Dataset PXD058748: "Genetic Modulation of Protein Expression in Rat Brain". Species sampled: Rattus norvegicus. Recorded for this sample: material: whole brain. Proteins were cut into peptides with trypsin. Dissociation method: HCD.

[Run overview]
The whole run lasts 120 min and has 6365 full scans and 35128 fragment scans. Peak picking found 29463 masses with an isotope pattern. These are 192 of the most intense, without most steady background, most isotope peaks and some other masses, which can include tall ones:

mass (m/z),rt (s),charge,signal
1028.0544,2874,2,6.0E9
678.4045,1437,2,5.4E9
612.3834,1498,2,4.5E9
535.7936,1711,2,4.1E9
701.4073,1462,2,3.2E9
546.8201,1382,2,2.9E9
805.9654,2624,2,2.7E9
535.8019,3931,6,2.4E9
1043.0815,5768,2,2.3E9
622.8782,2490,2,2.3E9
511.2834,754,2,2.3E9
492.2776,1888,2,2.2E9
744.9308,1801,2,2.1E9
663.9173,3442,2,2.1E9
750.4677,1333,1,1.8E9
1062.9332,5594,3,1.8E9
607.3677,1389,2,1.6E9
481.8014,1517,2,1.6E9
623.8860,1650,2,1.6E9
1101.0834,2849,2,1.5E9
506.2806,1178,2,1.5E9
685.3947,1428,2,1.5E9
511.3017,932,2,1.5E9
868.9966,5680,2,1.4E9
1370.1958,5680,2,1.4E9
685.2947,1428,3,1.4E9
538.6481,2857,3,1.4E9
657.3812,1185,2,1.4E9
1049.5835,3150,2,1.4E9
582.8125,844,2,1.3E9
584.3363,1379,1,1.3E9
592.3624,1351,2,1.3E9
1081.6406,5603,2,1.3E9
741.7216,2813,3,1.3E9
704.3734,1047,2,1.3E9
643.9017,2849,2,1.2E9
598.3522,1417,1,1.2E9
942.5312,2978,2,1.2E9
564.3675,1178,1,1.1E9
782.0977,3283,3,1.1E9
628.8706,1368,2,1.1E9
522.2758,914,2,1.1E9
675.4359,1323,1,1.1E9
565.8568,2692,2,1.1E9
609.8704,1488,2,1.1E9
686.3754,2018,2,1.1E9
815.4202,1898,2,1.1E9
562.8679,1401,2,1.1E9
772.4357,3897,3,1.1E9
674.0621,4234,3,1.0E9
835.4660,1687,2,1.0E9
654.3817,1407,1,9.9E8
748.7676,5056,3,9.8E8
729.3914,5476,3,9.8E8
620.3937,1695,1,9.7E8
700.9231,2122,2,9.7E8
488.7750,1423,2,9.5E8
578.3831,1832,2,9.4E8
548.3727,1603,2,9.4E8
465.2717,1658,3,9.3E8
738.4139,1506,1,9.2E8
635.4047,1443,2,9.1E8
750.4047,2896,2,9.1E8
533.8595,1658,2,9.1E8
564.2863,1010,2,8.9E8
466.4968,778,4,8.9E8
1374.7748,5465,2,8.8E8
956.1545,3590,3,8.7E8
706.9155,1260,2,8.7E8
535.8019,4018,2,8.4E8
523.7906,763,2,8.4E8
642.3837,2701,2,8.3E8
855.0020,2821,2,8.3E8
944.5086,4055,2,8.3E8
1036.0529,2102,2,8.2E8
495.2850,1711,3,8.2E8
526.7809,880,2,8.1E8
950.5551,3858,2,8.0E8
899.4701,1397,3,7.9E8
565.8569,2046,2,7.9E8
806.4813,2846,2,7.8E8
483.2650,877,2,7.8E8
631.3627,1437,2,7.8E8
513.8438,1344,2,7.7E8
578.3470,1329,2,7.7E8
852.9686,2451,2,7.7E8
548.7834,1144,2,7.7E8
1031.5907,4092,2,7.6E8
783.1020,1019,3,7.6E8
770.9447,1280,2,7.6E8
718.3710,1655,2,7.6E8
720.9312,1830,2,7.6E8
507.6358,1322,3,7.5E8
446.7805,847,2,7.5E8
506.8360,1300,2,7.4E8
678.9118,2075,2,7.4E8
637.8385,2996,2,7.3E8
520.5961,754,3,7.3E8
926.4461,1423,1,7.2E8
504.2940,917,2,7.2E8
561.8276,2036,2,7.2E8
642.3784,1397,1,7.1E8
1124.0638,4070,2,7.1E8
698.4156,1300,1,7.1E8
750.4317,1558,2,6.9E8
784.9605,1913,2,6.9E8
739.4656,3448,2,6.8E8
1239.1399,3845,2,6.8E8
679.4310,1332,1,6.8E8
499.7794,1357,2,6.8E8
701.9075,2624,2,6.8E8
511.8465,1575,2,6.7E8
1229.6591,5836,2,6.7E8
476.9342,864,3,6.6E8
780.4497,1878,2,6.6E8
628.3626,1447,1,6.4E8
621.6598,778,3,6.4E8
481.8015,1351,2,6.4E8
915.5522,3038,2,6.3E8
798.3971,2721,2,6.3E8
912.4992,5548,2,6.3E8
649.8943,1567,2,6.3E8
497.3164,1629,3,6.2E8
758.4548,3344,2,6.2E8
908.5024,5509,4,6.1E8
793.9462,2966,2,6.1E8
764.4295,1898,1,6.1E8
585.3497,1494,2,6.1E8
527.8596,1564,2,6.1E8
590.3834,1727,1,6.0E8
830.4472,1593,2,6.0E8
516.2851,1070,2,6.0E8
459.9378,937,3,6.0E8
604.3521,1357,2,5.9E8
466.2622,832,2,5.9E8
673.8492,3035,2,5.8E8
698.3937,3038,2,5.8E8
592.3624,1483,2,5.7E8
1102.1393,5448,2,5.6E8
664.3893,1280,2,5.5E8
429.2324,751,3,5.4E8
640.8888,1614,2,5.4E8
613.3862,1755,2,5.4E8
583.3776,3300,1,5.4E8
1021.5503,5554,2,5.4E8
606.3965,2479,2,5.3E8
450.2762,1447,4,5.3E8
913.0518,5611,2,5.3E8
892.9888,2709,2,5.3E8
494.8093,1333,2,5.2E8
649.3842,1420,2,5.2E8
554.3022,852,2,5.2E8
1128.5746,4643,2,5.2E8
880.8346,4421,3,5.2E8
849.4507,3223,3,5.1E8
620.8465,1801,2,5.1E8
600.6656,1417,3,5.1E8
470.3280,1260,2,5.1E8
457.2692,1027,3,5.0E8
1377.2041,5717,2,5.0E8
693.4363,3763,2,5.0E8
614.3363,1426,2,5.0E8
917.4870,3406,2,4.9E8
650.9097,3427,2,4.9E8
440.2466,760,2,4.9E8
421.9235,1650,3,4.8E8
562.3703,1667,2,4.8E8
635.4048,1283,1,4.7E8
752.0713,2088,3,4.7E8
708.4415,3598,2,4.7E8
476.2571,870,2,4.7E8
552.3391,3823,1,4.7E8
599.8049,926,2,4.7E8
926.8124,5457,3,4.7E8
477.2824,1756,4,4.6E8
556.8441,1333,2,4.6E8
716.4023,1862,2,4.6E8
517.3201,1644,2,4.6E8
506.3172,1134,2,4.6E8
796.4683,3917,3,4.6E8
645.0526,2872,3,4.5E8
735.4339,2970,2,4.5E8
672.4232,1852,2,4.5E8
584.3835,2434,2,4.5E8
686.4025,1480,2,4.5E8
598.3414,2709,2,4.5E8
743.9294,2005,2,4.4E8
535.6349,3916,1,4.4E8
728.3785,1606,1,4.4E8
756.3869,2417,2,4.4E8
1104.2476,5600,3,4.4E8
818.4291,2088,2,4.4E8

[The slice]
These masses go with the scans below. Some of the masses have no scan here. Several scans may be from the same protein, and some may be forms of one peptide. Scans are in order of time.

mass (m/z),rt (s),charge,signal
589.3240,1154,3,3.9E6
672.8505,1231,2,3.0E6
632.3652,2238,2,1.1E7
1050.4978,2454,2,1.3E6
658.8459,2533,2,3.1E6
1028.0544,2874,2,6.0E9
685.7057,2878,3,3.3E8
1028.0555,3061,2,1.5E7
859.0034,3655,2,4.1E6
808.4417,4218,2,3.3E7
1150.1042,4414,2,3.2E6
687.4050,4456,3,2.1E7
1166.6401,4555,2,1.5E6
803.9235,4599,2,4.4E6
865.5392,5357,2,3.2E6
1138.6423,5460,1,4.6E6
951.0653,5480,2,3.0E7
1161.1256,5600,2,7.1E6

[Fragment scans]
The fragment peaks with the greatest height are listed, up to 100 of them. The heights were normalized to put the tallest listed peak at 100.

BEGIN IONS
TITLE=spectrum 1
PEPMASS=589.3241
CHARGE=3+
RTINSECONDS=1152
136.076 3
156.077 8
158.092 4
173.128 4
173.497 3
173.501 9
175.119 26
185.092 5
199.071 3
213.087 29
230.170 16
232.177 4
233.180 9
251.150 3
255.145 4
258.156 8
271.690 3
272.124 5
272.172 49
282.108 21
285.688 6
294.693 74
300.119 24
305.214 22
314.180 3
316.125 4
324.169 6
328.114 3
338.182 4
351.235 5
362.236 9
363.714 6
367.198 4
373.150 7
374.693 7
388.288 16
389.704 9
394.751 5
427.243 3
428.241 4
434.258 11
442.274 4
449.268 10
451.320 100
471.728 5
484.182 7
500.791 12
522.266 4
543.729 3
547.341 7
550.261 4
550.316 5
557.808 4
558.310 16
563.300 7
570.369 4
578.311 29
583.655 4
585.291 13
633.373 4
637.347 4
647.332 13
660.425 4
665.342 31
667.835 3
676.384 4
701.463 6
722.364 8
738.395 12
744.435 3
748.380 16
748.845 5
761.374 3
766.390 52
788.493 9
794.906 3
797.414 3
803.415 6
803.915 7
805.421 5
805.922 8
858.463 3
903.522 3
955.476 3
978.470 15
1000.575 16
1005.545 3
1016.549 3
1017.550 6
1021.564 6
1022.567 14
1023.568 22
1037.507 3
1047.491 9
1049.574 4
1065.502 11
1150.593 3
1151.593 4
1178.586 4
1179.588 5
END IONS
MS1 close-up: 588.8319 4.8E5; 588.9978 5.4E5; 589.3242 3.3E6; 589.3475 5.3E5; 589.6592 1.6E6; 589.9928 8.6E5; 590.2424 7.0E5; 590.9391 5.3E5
Ions assigned: 185.092 is internal PD-CO; 213.087 is internal PD; 251.150 is internal LH; 282.108 is internal PDS-H2O; 294.693 is y2(2+); 300.119 is internal PDS; 305.214 is tag ion; 338.182 is internal SLH; 351.235 is y3(2+); 362.236 is b1; 394.751 is y4(2+); 449.268 is b2; 451.320 is y1; 500.791 is y6(2+); 550.261 is internal PDSLH; 550.316 is a3; 570.369 is y2-H2O; 578.311 is b3; 583.655 is prec-NH3(3+); 637.347 is a4; 647.332 is b4-H2O; 665.342 is b4; 701.463 is y3; 738.395 is a5; 748.380 is b5-H2O; 766.390 is b5; 788.493 is y4; 903.522 is y5; 978.470 is b7; 1000.575 is y6; 1037.507 is a8; 1047.491 is b8-H2O; 1065.502 is b8; 1150.593 is a9; 1178.586 is b9; 1179.588 is b9+i
Proposed peptides:
1. [TMTpro]-GSESTPDSLHK[TMTpro]	0.99
From: Liprin-alpha-3 (Ppfia3, Q91Z79)

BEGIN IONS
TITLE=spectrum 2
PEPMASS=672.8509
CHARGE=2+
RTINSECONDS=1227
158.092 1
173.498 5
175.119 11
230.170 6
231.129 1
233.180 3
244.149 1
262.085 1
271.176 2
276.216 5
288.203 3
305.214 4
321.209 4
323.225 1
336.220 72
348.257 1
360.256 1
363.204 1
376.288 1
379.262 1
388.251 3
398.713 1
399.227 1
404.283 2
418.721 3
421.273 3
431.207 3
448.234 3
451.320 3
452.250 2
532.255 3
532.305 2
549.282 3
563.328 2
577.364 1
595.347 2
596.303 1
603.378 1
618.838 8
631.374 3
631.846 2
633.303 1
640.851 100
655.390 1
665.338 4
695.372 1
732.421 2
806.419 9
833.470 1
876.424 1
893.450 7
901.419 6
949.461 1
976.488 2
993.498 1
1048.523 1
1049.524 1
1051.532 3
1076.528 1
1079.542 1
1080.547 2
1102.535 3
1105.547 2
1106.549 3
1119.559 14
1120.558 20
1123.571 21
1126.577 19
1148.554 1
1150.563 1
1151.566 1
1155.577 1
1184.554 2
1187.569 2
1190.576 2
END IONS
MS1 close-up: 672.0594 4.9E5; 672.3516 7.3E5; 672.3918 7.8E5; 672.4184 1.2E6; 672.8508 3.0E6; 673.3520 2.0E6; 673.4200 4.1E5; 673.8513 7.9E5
Ions assigned: 158.092 is y1-NH3; 175.119 is y1; 271.176 is y2-NH3; 288.203 is y2; 305.214 is tag ion; 431.207 is y3-NH3; 448.234 is y3; 452.250 is b1; 532.255 is y4-NH3; 532.305 is b3-CH4SO; 549.282 is y4; 596.303 is b3; 631.374 is b4-CH4SO; 633.303 is y5-NH3; 640.851 is prec-CH4SO(2+); 695.372 is b4; 732.421 is b5-CH4SO; 806.419 is y7; 833.470 is b6-CH4SO; 876.424 is y8-NH3; 893.450 is y8; 993.498 is b7-CH4SO
Proposed peptides:
1. [TMTpro]-M[Oxidation]SGVTTC[Carbamidomethyl]LR	0.90
From: Tubulin beta-2A chain (Tubb2a, P85108) (or a close relative)

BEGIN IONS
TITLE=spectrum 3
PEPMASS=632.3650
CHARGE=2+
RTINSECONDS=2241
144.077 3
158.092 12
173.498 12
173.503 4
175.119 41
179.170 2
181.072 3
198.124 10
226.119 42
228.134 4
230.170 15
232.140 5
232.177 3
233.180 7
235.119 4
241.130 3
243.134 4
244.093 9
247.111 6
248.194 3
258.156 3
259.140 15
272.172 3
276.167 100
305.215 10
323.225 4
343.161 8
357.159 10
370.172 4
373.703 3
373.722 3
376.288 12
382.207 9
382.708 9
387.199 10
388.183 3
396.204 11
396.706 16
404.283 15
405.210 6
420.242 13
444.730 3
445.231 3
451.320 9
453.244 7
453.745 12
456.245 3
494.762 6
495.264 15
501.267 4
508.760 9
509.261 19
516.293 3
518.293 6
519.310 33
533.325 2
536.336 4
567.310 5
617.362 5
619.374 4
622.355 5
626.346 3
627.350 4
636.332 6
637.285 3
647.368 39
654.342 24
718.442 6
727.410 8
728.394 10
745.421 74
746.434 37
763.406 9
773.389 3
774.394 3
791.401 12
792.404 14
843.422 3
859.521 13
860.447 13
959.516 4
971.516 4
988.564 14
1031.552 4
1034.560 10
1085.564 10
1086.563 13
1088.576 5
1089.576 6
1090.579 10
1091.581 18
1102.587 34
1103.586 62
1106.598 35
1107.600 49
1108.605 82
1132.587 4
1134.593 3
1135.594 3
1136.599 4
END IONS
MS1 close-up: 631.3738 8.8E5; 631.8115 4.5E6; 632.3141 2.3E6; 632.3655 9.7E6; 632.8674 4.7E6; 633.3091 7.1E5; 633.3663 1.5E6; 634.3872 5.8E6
Ions assigned: 158.092 is y1-NH3; 175.119 is y1; 258.156 is y2-H2O; 259.140 is y2-NH3; 276.167 is y2; 305.215 is tag ion; 343.161 is internal DQV; 376.288 is a1; 387.199 is y3-H2O; 388.183 is y3-NH3; 404.283 is b1; 405.210 is y3; 456.245 is internal DQVL; 501.267 is y4-NH3; 518.293 is y4; 519.310 is b2; 617.362 is y5; 619.374 is a3; 647.368 is b3; 718.442 is a4; 727.410 is y6-H2O; 728.394 is y6-NH3; 745.421 is y6; 746.434 is b4; 843.422 is y7-NH3; 859.521 is b5; 860.447 is y7; 988.564 is b6
Proposed peptides:
1. [TMTpro]-VDQVLETR	0.99
From: Integrin alpha-7 (Itga7, Q63258)

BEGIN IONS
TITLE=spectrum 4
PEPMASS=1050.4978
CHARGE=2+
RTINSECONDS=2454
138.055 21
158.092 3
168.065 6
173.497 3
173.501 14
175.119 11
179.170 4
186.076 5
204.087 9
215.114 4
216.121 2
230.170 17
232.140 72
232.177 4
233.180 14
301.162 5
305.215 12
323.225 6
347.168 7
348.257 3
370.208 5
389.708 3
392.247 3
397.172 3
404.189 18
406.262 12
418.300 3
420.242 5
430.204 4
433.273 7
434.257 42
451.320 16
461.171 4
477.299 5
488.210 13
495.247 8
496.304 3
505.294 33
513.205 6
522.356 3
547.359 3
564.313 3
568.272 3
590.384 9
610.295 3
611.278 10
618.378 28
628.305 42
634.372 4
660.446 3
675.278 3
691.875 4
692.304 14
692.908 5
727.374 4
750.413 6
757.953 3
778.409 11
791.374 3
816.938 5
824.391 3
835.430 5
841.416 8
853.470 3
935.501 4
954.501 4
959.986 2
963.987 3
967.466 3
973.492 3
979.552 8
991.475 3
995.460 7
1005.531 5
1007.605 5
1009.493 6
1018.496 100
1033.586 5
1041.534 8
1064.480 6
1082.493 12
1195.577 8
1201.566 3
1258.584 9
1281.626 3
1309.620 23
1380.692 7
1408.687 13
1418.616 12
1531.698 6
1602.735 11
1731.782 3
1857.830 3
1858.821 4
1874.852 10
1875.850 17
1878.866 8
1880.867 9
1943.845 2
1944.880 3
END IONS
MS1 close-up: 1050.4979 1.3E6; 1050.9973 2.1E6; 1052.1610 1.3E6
Ions assigned: 158.092 is y1-NH3; 175.119 is y1; 215.114 is y2-NH3; 232.140 is y2; 305.215 is tag ion; 347.168 is y3; 406.262 is a1; 430.204 is y4-CH4SO; 434.257 is b1; 461.171 is internal PTM[Oxidation]D; 477.299 is a2; 505.294 is b2; 590.384 is a3; 618.378 is b3; 628.305 is y6-CH4SO; 675.278 is y6-NH3; 692.304 is y6; 727.374 is y7-CH4SO; 750.413 is a4; 778.409 is b4; 791.374 is y7; 835.430 is b5; 841.416 is y8-CH4SO; 954.501 is y9-CH4SO; 967.466 is a6; 995.460 is b6; 1018.496 is y9; 1041.534 is y10-CH4SO; 1064.480 is b7-H2O; 1082.493 is b7; 1195.577 is b8; 1201.566 is y11-CH4SO; 1258.584 is y12-CH4SO; 1281.626 is a9; 1309.620 is b9; 1380.692 is a10; 1408.687 is b10; 1418.616 is y13-CH4SO; 1531.698 is y14-CH4SO; 1602.735 is y15-CH4SO
Proposed peptides:
1. [TMTpro]-EALC[Carbamidomethyl]GC[Carbamidomethyl]SINVPTM[Oxidation]DGR	0.99
From: DnaJ (Hsp40) homolog, subfamily B, member 4 (Dnajb4, A0A9K3Y755)

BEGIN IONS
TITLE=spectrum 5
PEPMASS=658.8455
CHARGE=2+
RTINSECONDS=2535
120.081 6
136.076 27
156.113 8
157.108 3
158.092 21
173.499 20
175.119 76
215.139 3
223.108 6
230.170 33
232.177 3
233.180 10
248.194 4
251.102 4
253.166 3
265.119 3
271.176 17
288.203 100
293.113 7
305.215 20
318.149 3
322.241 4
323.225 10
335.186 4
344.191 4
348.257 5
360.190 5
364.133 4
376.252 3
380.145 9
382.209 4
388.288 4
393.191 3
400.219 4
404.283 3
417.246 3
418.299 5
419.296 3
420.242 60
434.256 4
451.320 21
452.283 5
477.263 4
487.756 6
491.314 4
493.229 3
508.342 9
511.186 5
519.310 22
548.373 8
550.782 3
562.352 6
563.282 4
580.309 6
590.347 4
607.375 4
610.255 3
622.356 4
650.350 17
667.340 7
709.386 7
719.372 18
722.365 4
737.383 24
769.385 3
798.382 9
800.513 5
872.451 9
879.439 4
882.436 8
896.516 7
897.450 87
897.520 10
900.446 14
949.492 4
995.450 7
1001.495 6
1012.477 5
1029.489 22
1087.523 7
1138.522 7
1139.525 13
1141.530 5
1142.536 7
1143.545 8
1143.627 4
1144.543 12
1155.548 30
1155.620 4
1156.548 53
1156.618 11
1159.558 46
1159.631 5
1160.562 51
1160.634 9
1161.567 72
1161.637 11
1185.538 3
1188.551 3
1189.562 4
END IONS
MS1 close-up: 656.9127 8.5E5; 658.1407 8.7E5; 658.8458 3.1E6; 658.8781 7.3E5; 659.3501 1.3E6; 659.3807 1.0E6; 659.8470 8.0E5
Ions assigned: 136.076 is Imm-Y; 157.108 is y1-H2O; 158.092 is y1-NH3; 175.119 is y1; 223.108 is internal SY-CO; 251.102 is internal SY; 265.119 is internal YE-CO; 271.176 is y2-NH3; 288.203 is y2; 293.113 is internal YE; 305.215 is tag ion; 318.149 is internal VMS; 380.145 is internal SYE; 400.219 is y3-NH3; 417.246 is y3; 420.242 is b1; 491.314 is a2; 493.229 is internal SYEL; 511.186 is internal MSYE; 519.310 is b2; 563.282 is y4-NH3; 580.309 is y4; 622.356 is a3; 650.350 is b3; 667.340 is y5; 709.386 is a4; 719.372 is b4-H2O; 737.383 is b4; 798.382 is y6; 872.451 is a5; 879.439 is y7-H2O; 882.436 is b5-H2O; 897.450 is y7; 900.446 is b5; 1001.495 is a6; 1029.489 is b6
Proposed peptides:
1. [TMTpro]-DVMSYELR	0.99
From: Cholesterol transporter ABCA5 (Abca5, Q8CF82)

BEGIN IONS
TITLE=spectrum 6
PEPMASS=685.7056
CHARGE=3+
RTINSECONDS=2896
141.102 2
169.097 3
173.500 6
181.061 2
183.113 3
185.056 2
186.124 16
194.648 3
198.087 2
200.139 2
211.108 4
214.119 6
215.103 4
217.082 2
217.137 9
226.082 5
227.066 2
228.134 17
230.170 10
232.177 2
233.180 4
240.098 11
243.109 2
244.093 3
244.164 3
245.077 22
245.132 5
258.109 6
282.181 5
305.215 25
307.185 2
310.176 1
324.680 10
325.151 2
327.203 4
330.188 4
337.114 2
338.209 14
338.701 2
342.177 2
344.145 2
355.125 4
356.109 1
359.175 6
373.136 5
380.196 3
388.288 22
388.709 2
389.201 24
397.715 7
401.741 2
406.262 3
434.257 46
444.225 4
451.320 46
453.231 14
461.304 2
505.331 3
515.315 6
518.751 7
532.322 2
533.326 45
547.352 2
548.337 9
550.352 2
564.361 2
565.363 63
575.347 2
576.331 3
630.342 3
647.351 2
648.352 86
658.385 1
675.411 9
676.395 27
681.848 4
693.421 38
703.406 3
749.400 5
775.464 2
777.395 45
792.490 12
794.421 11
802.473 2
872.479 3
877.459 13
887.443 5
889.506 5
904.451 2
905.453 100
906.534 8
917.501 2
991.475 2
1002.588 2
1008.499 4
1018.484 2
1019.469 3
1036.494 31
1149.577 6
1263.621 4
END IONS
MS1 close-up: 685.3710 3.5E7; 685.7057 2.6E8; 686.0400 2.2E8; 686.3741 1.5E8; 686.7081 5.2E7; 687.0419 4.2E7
Ions assigned: 186.124 is internal NV-CO; 200.139 is internal LN-CO; 214.119 is internal NV; 215.103 is internal VD; 217.082 is internal DE-CO; 217.137 is internal ML-CO; 227.066 is internal DE-H2O; 228.134 is internal LN; 240.098 is internal EQ-H2O; 243.109 is internal QN; 245.077 is internal DE; 245.132 is internal ML; 258.109 is internal EQ; 305.215 is tag ion; 327.203 is internal LNV; 338.701 is y3-NH3(2+); 342.177 is internal NVQ; 344.145 is internal VDE; 355.125 is internal DEQ-H2O; 359.175 is internal MLN; 373.136 is internal DEQ; 406.262 is a1; 434.257 is b1; 451.320 is y1; 505.331 is a2; 515.315 is b2-H2O; 533.326 is b2; 547.352 is y2-H2O; 548.337 is y2-NH3; 565.363 is y2; 630.342 is b3-H2O; 648.352 is b3; 675.411 is y3-H2O; 676.395 is y3-NH3; 693.421 is y3; 749.400 is a4; 775.464 is y4-NH3; 777.395 is b4; 792.490 is y4; 877.459 is a5; 887.443 is b5-H2O; 889.506 is y5-NH3; 905.453 is b5; 906.534 is y5; 1002.588 is y6-NH3; 1008.499 is a6; 1018.484 is b6-H2O; 1019.469 is b6-NH3; 1036.494 is b6; 1149.577 is b7; 1263.621 is b8
Proposed peptides:
1. [TMTpro]-EVDEQMLNVQNK[TMTpro]	0.99
From: Tubulin beta-2A chain (Tubb2a, P85108) (or a close relative)

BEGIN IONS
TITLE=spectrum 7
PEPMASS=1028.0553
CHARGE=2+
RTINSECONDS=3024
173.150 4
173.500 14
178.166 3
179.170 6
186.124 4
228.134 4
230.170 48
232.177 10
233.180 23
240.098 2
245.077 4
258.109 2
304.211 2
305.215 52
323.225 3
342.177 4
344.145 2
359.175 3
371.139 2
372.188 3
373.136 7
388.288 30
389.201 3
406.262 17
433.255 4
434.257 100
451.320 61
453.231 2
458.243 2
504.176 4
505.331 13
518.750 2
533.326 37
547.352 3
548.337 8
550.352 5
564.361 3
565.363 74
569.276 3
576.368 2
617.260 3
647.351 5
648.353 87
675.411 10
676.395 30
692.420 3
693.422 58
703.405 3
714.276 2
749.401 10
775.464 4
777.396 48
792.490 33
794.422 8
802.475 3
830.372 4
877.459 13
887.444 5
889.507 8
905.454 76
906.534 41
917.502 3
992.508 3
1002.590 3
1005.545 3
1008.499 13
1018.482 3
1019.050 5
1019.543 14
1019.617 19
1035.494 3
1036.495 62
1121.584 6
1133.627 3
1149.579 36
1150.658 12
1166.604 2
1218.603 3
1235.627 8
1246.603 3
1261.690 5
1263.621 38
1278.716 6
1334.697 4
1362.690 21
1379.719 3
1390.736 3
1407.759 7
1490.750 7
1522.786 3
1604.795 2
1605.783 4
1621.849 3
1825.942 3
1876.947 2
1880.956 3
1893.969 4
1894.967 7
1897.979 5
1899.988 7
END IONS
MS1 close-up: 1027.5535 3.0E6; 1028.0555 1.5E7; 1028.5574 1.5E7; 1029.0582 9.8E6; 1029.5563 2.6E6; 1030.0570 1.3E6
The same neutral mass as scan 6, at another charge, but 2 min later. Recurring here: that scan's b6, b7, b8, y1, y2, y3, y4 and y5.
Ions assigned: 228.134 is internal LN; 240.098 is internal EQ-H2O; 245.077 is internal DE; 258.109 is internal EQ; 305.215 is tag ion; 342.177 is internal NVQ; 344.145 is internal VDE; 359.175 is internal MLN; 373.136 is internal DEQ; 406.262 is a1; 434.257 is b1; 451.320 is y1; 458.243 is internal MLNV; 504.176 is internal DEQM; 505.331 is a2; 533.326 is b2; 547.352 is y2-H2O; 548.337 is y2-NH3; 565.363 is y2; 648.353 is b3; 675.411 is y3-H2O; 676.395 is y3-NH3; 693.422 is y3; 749.401 is a4; 775.464 is y4-NH3; 777.396 is b4; 792.490 is y4; 877.459 is a5; 887.444 is b5-H2O; 889.507 is y5-NH3; 905.454 is b5; 906.534 is y5; 1002.590 is y6-NH3; 1008.499 is a6; 1018.482 is b6-H2O; 1019.050 is prec-H2O(2+); 1019.543 is prec-NH3(2+); 1019.617 is y6; 1036.495 is b6; 1121.584 is a7; 1133.627 is y7-NH3; 1149.579 is b7; 1150.658 is y7; 1235.627 is a8; 1246.603 is b8-NH3; 1261.690 is y8-NH3; 1263.621 is b8; 1278.716 is y8; 1334.697 is a9; 1362.690 is b9; 1390.736 is y9-NH3; 1407.759 is y9; 1490.750 is b10; 1522.786 is y10; 1604.795 is b11; 1621.849 is y11
Proposed peptides:
1. [TMTpro]-EVDEQMLNVQNK[TMTpro]	0.99
From: Tubulin beta-2A chain (Tubb2a, P85108) (or a close relative)

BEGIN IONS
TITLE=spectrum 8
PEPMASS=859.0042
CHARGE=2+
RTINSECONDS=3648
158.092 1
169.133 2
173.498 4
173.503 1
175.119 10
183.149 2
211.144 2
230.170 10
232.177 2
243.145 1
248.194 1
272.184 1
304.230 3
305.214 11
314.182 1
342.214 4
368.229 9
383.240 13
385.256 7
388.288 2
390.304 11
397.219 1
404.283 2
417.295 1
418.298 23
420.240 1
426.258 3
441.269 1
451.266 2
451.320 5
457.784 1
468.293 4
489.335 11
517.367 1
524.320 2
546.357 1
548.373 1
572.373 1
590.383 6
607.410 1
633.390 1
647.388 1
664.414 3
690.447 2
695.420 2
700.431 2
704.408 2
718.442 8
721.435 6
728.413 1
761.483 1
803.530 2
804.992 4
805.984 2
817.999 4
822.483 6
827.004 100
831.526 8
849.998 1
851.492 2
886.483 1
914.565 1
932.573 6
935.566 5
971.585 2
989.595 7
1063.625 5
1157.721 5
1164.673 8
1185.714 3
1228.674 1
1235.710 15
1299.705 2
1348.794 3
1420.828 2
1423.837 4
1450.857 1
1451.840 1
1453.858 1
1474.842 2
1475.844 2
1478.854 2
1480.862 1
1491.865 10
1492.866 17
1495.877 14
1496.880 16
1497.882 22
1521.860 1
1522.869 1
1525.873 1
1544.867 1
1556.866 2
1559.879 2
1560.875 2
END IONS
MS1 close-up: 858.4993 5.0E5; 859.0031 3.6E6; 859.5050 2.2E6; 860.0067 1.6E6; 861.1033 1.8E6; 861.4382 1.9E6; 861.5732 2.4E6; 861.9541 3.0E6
Ions assigned: 158.092 is y1-NH3; 175.119 is y1; 305.214 is tag ion; 368.229 is y3-NH3; 385.256 is y3; 390.304 is a1; 418.298 is b1; 468.293 is y4-CH4SO; 489.335 is b2; 572.373 is b3-H2O; 590.383 is b3; 664.414 is y6-CH4SO; 690.447 is a4; 700.431 is b4-H2O; 718.442 is b4; 721.435 is y7-CH4SO; 728.413 is y6; 803.530 is a5; 822.483 is y8-CH4SO; 827.004 is prec-CH4SO(2+); 831.526 is b5; 849.998 is prec-H2O(2+); 886.483 is y8; 914.565 is b6-H2O; 932.573 is b6; 935.566 is y9-CH4SO; 971.585 is b7-H2O; 989.595 is b7; 1063.625 is y10-CH4SO; 1157.721 is a9; 1164.673 is y11-CH4SO; 1185.714 is b9; 1228.674 is y11; 1235.710 is y12-CH4SO; 1299.705 is y12; 1525.873 is b12-NH3
Proposed peptides:
1. [TMTpro]-LATQLTGPVM[Oxidation]PIR	0.99
From: Large ribosomal subunit protein eL13 (Rpl13, P41123)

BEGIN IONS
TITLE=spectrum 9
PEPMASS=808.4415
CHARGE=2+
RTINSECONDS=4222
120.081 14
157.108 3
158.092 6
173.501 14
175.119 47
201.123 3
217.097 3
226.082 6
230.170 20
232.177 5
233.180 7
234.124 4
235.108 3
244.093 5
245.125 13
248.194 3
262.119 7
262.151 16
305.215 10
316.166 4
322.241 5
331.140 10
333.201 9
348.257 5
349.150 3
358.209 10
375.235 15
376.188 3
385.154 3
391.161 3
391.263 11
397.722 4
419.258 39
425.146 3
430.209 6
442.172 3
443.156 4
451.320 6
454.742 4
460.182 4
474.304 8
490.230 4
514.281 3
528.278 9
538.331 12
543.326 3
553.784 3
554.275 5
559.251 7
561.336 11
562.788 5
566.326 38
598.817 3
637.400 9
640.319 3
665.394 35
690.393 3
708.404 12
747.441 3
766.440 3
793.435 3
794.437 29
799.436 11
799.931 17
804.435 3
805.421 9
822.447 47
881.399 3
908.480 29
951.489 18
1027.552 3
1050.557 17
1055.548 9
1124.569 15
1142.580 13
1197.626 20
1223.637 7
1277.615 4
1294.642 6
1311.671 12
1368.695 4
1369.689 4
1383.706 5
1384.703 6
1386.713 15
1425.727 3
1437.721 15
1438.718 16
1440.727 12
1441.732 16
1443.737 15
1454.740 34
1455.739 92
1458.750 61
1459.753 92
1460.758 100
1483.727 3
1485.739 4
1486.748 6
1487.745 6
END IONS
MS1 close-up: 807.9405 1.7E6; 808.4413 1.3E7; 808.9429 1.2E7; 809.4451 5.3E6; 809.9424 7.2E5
Ions assigned: 120.081 is Imm-F; 157.108 is y1-H2O; 158.092 is y1-NH3; 175.119 is y1; 201.123 is internal IS; 217.097 is internal FS-H2O; 226.082 is internal EN-H2O; 234.124 is internal NF-CO; 235.108 is internal FS; 244.093 is internal EN; 245.125 is y2-NH3; 262.119 is internal NF; 262.151 is y2; 305.215 is tag ion; 331.140 is internal NFS-H2O; 349.150 is internal NFS; 358.209 is y3-NH3; 375.235 is y3; 376.188 is internal FVE; 391.161 is internal ENF; 391.263 is a1; 419.258 is b1; 474.304 is y4; 490.230 is internal FVEN; 538.331 is a2; 543.326 is y5-H2O; 561.336 is y5; 566.326 is b2; 637.400 is a3; 665.394 is b3; 690.393 is y6-H2O; 708.404 is y6; 766.440 is a4; 794.437 is b4; 799.436 is prec-H2O(2+); 799.931 is prec-NH3(2+); 804.435 is y7-H2O; 805.421 is y7-NH3; 822.447 is y7; 908.480 is b5; 951.489 is y8; 1027.552 is a6; 1050.557 is y9; 1055.548 is b6; 1124.569 is b7-H2O; 1142.580 is b7; 1197.626 is y10; 1223.637 is b8-H2O
Proposed peptides:
1. [TMTpro]-NFVENFSVISR	0.99
From: Elongator complex protein 2 (Elp2, Q496Z0)

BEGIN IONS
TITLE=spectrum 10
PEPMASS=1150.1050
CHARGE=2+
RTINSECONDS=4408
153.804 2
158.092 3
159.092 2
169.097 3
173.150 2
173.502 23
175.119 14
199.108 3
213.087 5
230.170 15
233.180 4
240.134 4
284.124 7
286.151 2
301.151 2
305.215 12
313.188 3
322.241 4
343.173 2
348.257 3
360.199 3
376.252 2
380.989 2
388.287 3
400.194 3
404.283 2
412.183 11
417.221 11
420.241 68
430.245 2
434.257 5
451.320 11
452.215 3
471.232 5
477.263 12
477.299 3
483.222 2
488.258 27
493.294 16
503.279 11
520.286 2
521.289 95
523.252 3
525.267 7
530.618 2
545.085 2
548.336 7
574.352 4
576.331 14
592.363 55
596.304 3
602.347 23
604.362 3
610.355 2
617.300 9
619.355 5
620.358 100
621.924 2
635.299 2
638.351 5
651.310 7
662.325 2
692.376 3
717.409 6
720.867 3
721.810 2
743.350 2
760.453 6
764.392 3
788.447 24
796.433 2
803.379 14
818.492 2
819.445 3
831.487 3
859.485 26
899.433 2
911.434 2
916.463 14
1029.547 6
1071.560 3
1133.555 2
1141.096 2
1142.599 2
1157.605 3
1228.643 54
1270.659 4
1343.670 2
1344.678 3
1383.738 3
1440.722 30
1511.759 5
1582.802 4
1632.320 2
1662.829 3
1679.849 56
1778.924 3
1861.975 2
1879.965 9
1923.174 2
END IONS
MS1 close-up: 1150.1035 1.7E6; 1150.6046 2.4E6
Ions assigned: 158.092 is y1-NH3; 159.092 is Imm-W; 169.097 is internal PA; 175.119 is y1; 213.087 is internal PD; 240.134 is internal PAA; 284.124 is internal APD; 286.151 is y2-NH3; 305.215 is tag ion; 313.188 is internal AQI; 343.173 is y3-NH3; 360.199 is y3; 400.194 is y4-NH3; 412.183 is internal PDAQ; 417.221 is y4; 420.241 is b1; 452.215 is internal PAAPD; 471.232 is y5-NH3; 488.258 is y5; 493.294 is a2; 503.279 is b2-H2O; 521.289 is b2; 523.252 is internal PAAPDA; 525.267 is internal PDAQI; 592.363 is a3; 602.347 is b3-H2O; 617.300 is y6; 620.358 is b3; 638.351 is internal PDAQIL; 717.409 is b4; 720.867 is y13(2+); 760.453 is a5; 788.447 is b5; 803.379 is y7; 831.487 is a6; 859.485 is b6; 899.433 is y8-NH3; 916.463 is y8; 1029.547 is y9; 1071.560 is b8; 1141.096 is prec-H2O(2+); 1142.599 is b9; 1157.605 is y10; 1228.643 is y11; 1270.659 is b10; 1343.670 is y12; 1344.678 is y12+i; 1383.738 is b11; 1440.722 is y13; 1511.759 is y14; 1582.802 is y15; 1662.829 is y16-NH3; 1679.849 is y16; 1778.924 is y17; 1879.965 is y18
Proposed peptides:
1. [TMTpro]-DTVPAAPDAQILWEAGGQR	0.99
From: Transmembrane protein 229A (Tmem229a, A0ABK0LBW2)

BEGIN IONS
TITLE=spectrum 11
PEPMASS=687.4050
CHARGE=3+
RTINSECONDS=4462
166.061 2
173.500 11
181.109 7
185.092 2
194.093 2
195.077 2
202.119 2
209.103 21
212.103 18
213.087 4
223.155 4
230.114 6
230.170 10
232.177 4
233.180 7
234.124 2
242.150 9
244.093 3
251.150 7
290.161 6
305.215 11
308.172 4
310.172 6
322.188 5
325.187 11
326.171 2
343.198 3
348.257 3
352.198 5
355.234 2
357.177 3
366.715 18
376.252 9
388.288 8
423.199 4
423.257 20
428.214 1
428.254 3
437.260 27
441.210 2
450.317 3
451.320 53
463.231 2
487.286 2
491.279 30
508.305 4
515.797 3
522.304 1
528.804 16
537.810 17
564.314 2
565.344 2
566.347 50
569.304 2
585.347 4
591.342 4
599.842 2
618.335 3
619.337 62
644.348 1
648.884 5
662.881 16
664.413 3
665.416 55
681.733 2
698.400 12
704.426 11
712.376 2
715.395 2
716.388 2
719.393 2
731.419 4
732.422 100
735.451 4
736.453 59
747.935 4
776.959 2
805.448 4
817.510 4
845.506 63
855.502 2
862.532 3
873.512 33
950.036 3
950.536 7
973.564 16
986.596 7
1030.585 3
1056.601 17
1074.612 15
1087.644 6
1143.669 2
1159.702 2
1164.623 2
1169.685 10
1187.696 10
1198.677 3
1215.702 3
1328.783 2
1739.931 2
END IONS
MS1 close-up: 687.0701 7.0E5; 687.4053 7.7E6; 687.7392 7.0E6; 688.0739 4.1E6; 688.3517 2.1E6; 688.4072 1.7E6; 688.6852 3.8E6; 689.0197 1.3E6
Ions assigned: 181.109 is internal HA-CO; 202.119 is internal QT-CO; 209.103 is internal HA; 212.103 is internal QT-H2O; 223.155 is internal LH-CO; 230.114 is internal QT; 242.150 is internal QL; 244.093 is internal DQ; 251.150 is internal LH; 305.215 is tag ion; 308.172 is internal HAV; 322.188 is internal LHA; 325.187 is internal IQT-H2O; 343.198 is internal IQT; 348.257 is a1; 352.198 is internal TLH; 355.234 is internal QLI; 357.177 is internal DQL; 376.252 is b1; 423.199 is internal HAVD; 428.254 is y5-H2O(2+); 437.260 is y5(2+); 451.320 is y1; 491.279 is b2; 566.347 is y2; 591.342 is a3; 599.842 is y8-NH3(2+); 619.337 is b3; 662.881 is b9(2+); 665.416 is y3; 681.733 is prec-NH3(3+); 698.400 is b10(2+); 704.426 is a4; 715.395 is b4-NH3; 732.422 is b4; 736.453 is y4; 747.935 is b11(2+); 776.959 is y11-NH3(2+); 805.448 is b12(2+); 817.510 is a5; 845.506 is b5; 855.502 is y5-H2O; 873.512 is y5; 973.564 is b6; 986.596 is y6; 1056.601 is b7-H2O; 1074.612 is b7; 1087.644 is y7; 1159.702 is a8; 1169.685 is b8-H2O; 1187.696 is b8; 1198.677 is y8-NH3; 1215.702 is y8; 1328.783 is y9
Proposed peptides:
1. [TMTpro]-ADQLIQTLHAVDK[TMTpro]	0.99
From: Cadherin-6 (Cdh6, P55280)

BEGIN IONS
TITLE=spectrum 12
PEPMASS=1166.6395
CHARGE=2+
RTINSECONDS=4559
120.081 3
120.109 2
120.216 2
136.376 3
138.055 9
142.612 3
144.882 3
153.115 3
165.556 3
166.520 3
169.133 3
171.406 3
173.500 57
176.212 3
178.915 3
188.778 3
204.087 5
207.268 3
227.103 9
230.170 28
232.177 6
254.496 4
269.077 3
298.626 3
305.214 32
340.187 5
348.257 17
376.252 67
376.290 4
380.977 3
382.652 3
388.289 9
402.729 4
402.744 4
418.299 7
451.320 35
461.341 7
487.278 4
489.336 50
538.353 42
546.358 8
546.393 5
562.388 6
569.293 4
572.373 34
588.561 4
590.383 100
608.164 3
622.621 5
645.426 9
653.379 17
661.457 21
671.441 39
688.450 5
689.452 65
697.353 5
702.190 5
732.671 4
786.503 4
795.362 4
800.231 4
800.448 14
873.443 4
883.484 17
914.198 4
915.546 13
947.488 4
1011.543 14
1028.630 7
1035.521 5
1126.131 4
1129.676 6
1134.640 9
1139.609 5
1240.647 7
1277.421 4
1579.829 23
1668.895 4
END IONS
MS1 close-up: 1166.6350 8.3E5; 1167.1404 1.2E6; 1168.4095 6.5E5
Ions assigned: 120.081 is Imm-F; 227.103 is internal PE; 305.214 is tag ion; 340.187 is internal PEL; 348.257 is a1; 376.252 is b1; 451.320 is y1; 461.341 is a2; 489.336 is b2; 538.353 is y2; 562.388 is a3; 569.293 is internal PELTQ; 572.373 is b3-H2O; 590.383 is b3; 653.379 is y3; 661.457 is a4; 671.441 is b4-H2O; 689.452 is b4; 697.353 is internal PELTQQ; 786.503 is b5; 800.448 is y4; 883.484 is y5-CH4SO; 915.546 is b6; 947.488 is y5; 1011.543 is y6-CH4SO; 1028.630 is b7; 1129.676 is b8; 1134.640 is prec-CH4SO(2+); 1139.609 is y7-CH4SO; 1240.647 is y8-CH4SO; 1579.829 is y11-CH4SO
Proposed peptides:
1. [TMTpro]-ALTVPELTQQM[Oxidation]FDSK[TMTpro]	0.99
From: Tubulin beta-2A chain (Tubb2a, P85108) (or a close relative)

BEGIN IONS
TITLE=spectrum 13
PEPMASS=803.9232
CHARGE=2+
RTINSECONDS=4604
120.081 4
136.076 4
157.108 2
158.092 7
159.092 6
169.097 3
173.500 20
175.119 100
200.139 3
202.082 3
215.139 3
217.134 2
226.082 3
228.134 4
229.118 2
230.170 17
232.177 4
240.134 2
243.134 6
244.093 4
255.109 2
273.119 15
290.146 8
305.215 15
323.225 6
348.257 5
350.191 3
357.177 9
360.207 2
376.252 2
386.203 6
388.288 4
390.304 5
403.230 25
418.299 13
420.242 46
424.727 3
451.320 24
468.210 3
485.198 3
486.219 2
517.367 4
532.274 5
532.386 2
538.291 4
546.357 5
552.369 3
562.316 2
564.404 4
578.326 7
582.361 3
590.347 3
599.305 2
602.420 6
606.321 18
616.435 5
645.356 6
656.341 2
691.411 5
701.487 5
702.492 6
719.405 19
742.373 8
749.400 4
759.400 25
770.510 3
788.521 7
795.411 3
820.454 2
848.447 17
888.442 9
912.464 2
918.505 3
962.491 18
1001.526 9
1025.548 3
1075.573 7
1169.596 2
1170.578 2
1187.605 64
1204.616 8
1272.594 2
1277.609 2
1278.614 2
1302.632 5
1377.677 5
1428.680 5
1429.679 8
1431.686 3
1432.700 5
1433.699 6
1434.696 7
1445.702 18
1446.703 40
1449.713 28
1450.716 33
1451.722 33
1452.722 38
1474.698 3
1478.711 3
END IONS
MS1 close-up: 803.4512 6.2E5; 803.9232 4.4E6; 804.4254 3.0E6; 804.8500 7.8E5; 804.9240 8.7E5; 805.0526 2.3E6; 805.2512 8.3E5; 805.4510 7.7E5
Ions assigned: 157.108 is y1-H2O; 158.092 is y1-NH3; 159.092 is Imm-W; 175.119 is y1; 200.139 is internal NL-CO; 215.139 is internal IE-CO; 226.082 is internal EN-H2O; 228.134 is internal NL; 229.118 is internal ID; 243.134 is internal IE; 244.093 is internal EN; 273.119 is y2-NH3; 290.146 is y2; 305.215 is tag ion; 357.177 is internal IEN; 386.203 is y3-NH3; 403.230 is y3; 420.242 is b1; 486.219 is internal ENLE; 532.274 is y4; 578.326 is a2; 606.321 is b2; 645.356 is y5; 691.411 is a3; 719.405 is b3; 742.373 is y6-NH3; 759.400 is y6; 795.411 is prec-NH3(2+); 820.454 is a4; 848.447 is b4; 888.442 is y7; 962.491 is b5; 1001.526 is y8; 1075.573 is b6; 1169.596 is y9-H2O; 1170.578 is y9-NH3; 1187.605 is y9; 1204.616 is b7
Proposed peptides:
1. [TMTpro]-DWIENLEIDR	0.99
From: Cholesterol transporter ABCA5 (Abca5, Q8CF82)

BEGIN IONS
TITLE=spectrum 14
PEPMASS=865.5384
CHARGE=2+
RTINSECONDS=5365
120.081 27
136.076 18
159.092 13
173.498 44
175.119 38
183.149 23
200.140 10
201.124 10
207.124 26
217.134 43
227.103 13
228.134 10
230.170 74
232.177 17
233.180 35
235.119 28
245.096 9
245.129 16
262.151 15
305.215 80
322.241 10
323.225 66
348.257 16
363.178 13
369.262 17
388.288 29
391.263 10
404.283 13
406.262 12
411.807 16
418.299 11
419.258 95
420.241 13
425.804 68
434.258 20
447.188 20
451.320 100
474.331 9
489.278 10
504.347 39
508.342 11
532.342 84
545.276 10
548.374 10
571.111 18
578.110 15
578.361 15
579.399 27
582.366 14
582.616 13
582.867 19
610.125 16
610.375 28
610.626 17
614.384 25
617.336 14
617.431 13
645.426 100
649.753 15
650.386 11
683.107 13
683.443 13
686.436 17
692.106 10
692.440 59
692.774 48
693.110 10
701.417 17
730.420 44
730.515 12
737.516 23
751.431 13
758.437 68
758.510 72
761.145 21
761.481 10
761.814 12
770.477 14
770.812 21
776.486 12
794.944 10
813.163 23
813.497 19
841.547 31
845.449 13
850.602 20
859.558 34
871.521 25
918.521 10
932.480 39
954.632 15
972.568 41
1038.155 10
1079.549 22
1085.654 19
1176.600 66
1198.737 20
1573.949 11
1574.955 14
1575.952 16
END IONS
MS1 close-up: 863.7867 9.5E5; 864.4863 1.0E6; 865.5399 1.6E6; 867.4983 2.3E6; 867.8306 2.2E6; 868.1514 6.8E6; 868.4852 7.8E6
Ions assigned: 136.076 is Imm-Y; 305.215 is tag ion; 391.263 is a1; 419.258 is b1; 451.320 is y1; 504.347 is a2; 532.342 is b2; 614.384 is y2; 617.431 is a3; 645.426 is b3; 701.417 is y3; 730.515 is a4; 758.437 is y4; 758.510 is b4; 841.547 is b5-H2O; 859.558 is b5; 871.521 is y5; 954.632 is b6-H2O; 972.568 is y6; 1085.654 is y7; 1198.737 is y8
Proposed peptides:
1. [TMTpro]-NILLTIGSYK[TMTpro]	0.99
From: Multifunctional protein CAD (Cad, A0A8I5ZMM2)

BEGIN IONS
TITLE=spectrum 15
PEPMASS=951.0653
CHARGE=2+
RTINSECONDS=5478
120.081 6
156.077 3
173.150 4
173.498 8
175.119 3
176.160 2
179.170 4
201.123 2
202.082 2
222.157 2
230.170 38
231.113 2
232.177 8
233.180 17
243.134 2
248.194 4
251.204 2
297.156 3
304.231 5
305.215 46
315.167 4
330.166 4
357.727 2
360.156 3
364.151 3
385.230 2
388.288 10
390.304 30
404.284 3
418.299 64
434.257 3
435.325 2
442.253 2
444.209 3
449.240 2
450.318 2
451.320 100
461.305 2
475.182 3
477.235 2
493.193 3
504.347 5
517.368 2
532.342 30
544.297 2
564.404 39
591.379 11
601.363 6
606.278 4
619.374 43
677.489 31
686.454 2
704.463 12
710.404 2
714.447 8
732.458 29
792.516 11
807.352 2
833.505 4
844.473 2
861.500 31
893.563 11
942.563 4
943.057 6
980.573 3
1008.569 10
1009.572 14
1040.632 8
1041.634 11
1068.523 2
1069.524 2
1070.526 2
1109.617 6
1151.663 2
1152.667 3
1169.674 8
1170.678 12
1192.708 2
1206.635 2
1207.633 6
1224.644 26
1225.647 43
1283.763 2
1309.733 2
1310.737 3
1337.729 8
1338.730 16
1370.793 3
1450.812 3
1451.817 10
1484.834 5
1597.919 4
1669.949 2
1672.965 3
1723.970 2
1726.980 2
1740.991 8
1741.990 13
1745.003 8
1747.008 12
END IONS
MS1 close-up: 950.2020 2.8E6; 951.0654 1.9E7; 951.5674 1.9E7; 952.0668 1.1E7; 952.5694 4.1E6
Ions assigned: 120.081 is Imm-F; 201.123 is internal SI; 202.082 is internal NS; 243.134 is internal IE; 297.156 is internal NSI-H2O; 305.215 is tag ion; 315.167 is internal NSI; 330.166 is internal SIE; 364.151 is internal FTD; 390.304 is a1; 418.299 is b1; 444.209 is internal NSIE; 451.320 is y1; 477.235 is internal SIEF; 493.193 is internal EFTD; 504.347 is a2; 532.342 is b2; 564.404 is y2; 591.379 is a3; 601.363 is b3-H2O; 619.374 is b3; 677.489 is y3; 704.463 is a4; 714.447 is b4-H2O; 732.458 is b4; 792.516 is y4; 833.505 is a5; 844.473 is b5-NH3; 861.500 is b5; 893.563 is y5; 980.573 is a6; 1008.569 is b6; 1040.632 is y6; 1109.617 is b7; 1151.663 is y7-H2O; 1169.674 is y7; 1206.635 is b8-H2O; 1224.644 is b8; 1309.733 is a9; 1337.729 is b9; 1450.812 is b10
Proposed peptides:
1. [TMTpro]-LNSIEFTDIIK[TMTpro]	0.99
From: Transferrin receptor protein 1 (Tfrc, Q99376)

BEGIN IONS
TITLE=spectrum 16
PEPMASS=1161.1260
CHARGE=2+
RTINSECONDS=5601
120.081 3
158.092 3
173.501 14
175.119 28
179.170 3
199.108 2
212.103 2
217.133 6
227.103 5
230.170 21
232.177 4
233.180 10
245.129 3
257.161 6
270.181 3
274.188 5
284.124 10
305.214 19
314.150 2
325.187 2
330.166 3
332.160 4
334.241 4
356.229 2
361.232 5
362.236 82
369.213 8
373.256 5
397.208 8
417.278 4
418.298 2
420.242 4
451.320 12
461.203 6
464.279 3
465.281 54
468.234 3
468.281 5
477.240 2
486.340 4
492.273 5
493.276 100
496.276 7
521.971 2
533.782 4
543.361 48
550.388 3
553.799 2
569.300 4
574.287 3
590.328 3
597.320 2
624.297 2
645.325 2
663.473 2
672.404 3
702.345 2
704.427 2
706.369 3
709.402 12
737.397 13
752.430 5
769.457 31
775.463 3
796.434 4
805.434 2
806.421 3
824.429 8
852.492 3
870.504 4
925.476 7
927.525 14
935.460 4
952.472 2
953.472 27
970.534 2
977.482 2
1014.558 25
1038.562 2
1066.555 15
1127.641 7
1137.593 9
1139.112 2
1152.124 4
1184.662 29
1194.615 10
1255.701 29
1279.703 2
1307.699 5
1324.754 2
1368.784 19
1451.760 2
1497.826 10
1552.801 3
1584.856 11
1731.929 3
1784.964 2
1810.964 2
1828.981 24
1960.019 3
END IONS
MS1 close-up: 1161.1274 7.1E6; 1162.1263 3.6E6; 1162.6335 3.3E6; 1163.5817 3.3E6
Ions assigned: 120.081 is Imm-F; 158.092 is y1-NH3; 175.119 is y1; 199.108 is internal TP; 217.133 is internal PF-CO; 227.103 is internal PE; 245.129 is internal PF; 257.161 is y2-NH3; 270.181 is internal GLV; 274.188 is y2; 284.124 is internal PEG; 305.214 is tag ion; 314.150 is internal PFS-H2O; 330.166 is internal SEL; 332.160 is internal PFS; 334.241 is a1; 356.229 is y3-NH3; 362.236 is b1; 373.256 is y3; 397.208 is internal PEGL; 461.203 is internal PFSE; 465.281 is a2; 486.340 is y4; 493.276 is b2; 496.276 is internal PEGLV; 543.361 is y5; 574.287 is internal PFSEL; 590.328 is b3; 645.325 is internal PFSELA; 672.404 is y6; 709.402 is a4; 737.397 is b4; 752.430 is y7-NH3; 769.457 is y7; 796.434 is a5; 806.421 is b5-H2O; 824.429 is b5; 852.492 is y8-H2O; 870.504 is y8; 925.476 is a6; 927.525 is y9; 935.460 is b6-H2O; 953.472 is b6; 1014.558 is y10; 1038.562 is a7; 1066.555 is b7; 1127.641 is y11; 1137.593 is b8; 1152.124 is prec-H2O(2+); 1184.662 is y12; 1194.615 is b9; 1255.701 is y13; 1279.703 is a10; 1307.699 is b10; 1368.784 is y14; 1451.760 is b12; 1497.826 is y15; 1552.801 is b13; 1584.856 is y16; 1731.929 is y17; 1810.964 is y18-H2O; 1828.981 is y18; 1960.019 is y19
Proposed peptides:
1. [TMTpro]-GMPFSELAGLSGTPEGLVVR	0.99
From: SKI2 subunit of superkiller complex (Skic2, A0ABK0KVJ4)

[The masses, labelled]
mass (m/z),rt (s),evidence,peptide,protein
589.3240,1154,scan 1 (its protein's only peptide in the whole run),[TMTpro]-GSESTPDSLHK[TMTpro],Ppfia3 (rests on one peptide)
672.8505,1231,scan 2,[TMTpro]-M[Oxidation]SGVTTC[Carbamidomethyl]LR,Tubb2a (or a close relative)
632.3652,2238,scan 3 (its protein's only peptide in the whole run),[TMTpro]-VDQVLETR,Itga7 (rests on one peptide)
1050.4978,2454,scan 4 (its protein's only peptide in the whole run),[TMTpro]-EALC[Carbamidomethyl]GC[Carbamidomethyl]SINVPTM[Oxidation]DGR,Dnajb4 (rests on one peptide)
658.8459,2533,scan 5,[TMTpro]-DVMSYELR,Abca5
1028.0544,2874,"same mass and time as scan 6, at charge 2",[TMTpro]-EVDEQMLNVQNK[TMTpro],Tubb2a (or a close relative)
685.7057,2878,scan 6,[TMTpro]-EVDEQMLNVQNK[TMTpro],Tubb2a (or a close relative)
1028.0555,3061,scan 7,[TMTpro]-EVDEQMLNVQNK[TMTpro],Tubb2a (or a close relative)
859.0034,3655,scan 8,[TMTpro]-LATQLTGPVM[Oxidation]PIR,Rpl13
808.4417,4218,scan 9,[TMTpro]-NFVENFSVISR,Elp2
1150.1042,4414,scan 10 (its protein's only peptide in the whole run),[TMTpro]-DTVPAAPDAQILWEAGGQR,Tmem229a (rests on one peptide)
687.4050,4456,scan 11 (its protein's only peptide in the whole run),[TMTpro]-ADQLIQTLHAVDK[TMTpro],Cdh6 (rests on one peptide)
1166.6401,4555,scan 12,[TMTpro]-ALTVPELTQQM[Oxidation]FDSK[TMTpro],Tubb2a (or a close relative)
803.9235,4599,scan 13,[TMTpro]-DWIENLEIDR,Abca5
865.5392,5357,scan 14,[TMTpro]-NILLTIGSYK[TMTpro],Cad
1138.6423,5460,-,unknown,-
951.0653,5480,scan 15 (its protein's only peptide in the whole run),[TMTpro]-LNSIEFTDIIK[TMTpro],Tfrc (rests on one peptide)
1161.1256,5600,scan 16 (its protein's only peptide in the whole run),[TMTpro]-GMPFSELAGLSGTPEGLVVR,Skic2 (rests on one peptide)

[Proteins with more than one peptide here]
- Scans 2, 6, 7 and 12: 3 peptides of Tubulin beta-2A chain (Tubb2a, P85108). These scans cover residues 233-241, 283-297 and 325-336 of its 445 residues. Each could also come from a close relative.
- Scans 5 and 13: 2 peptides of Cholesterol transporter ABCA5 (Abca5, Q8CF82). These scans cover residues 133-140 and 1536-1545 of its 1642 residues.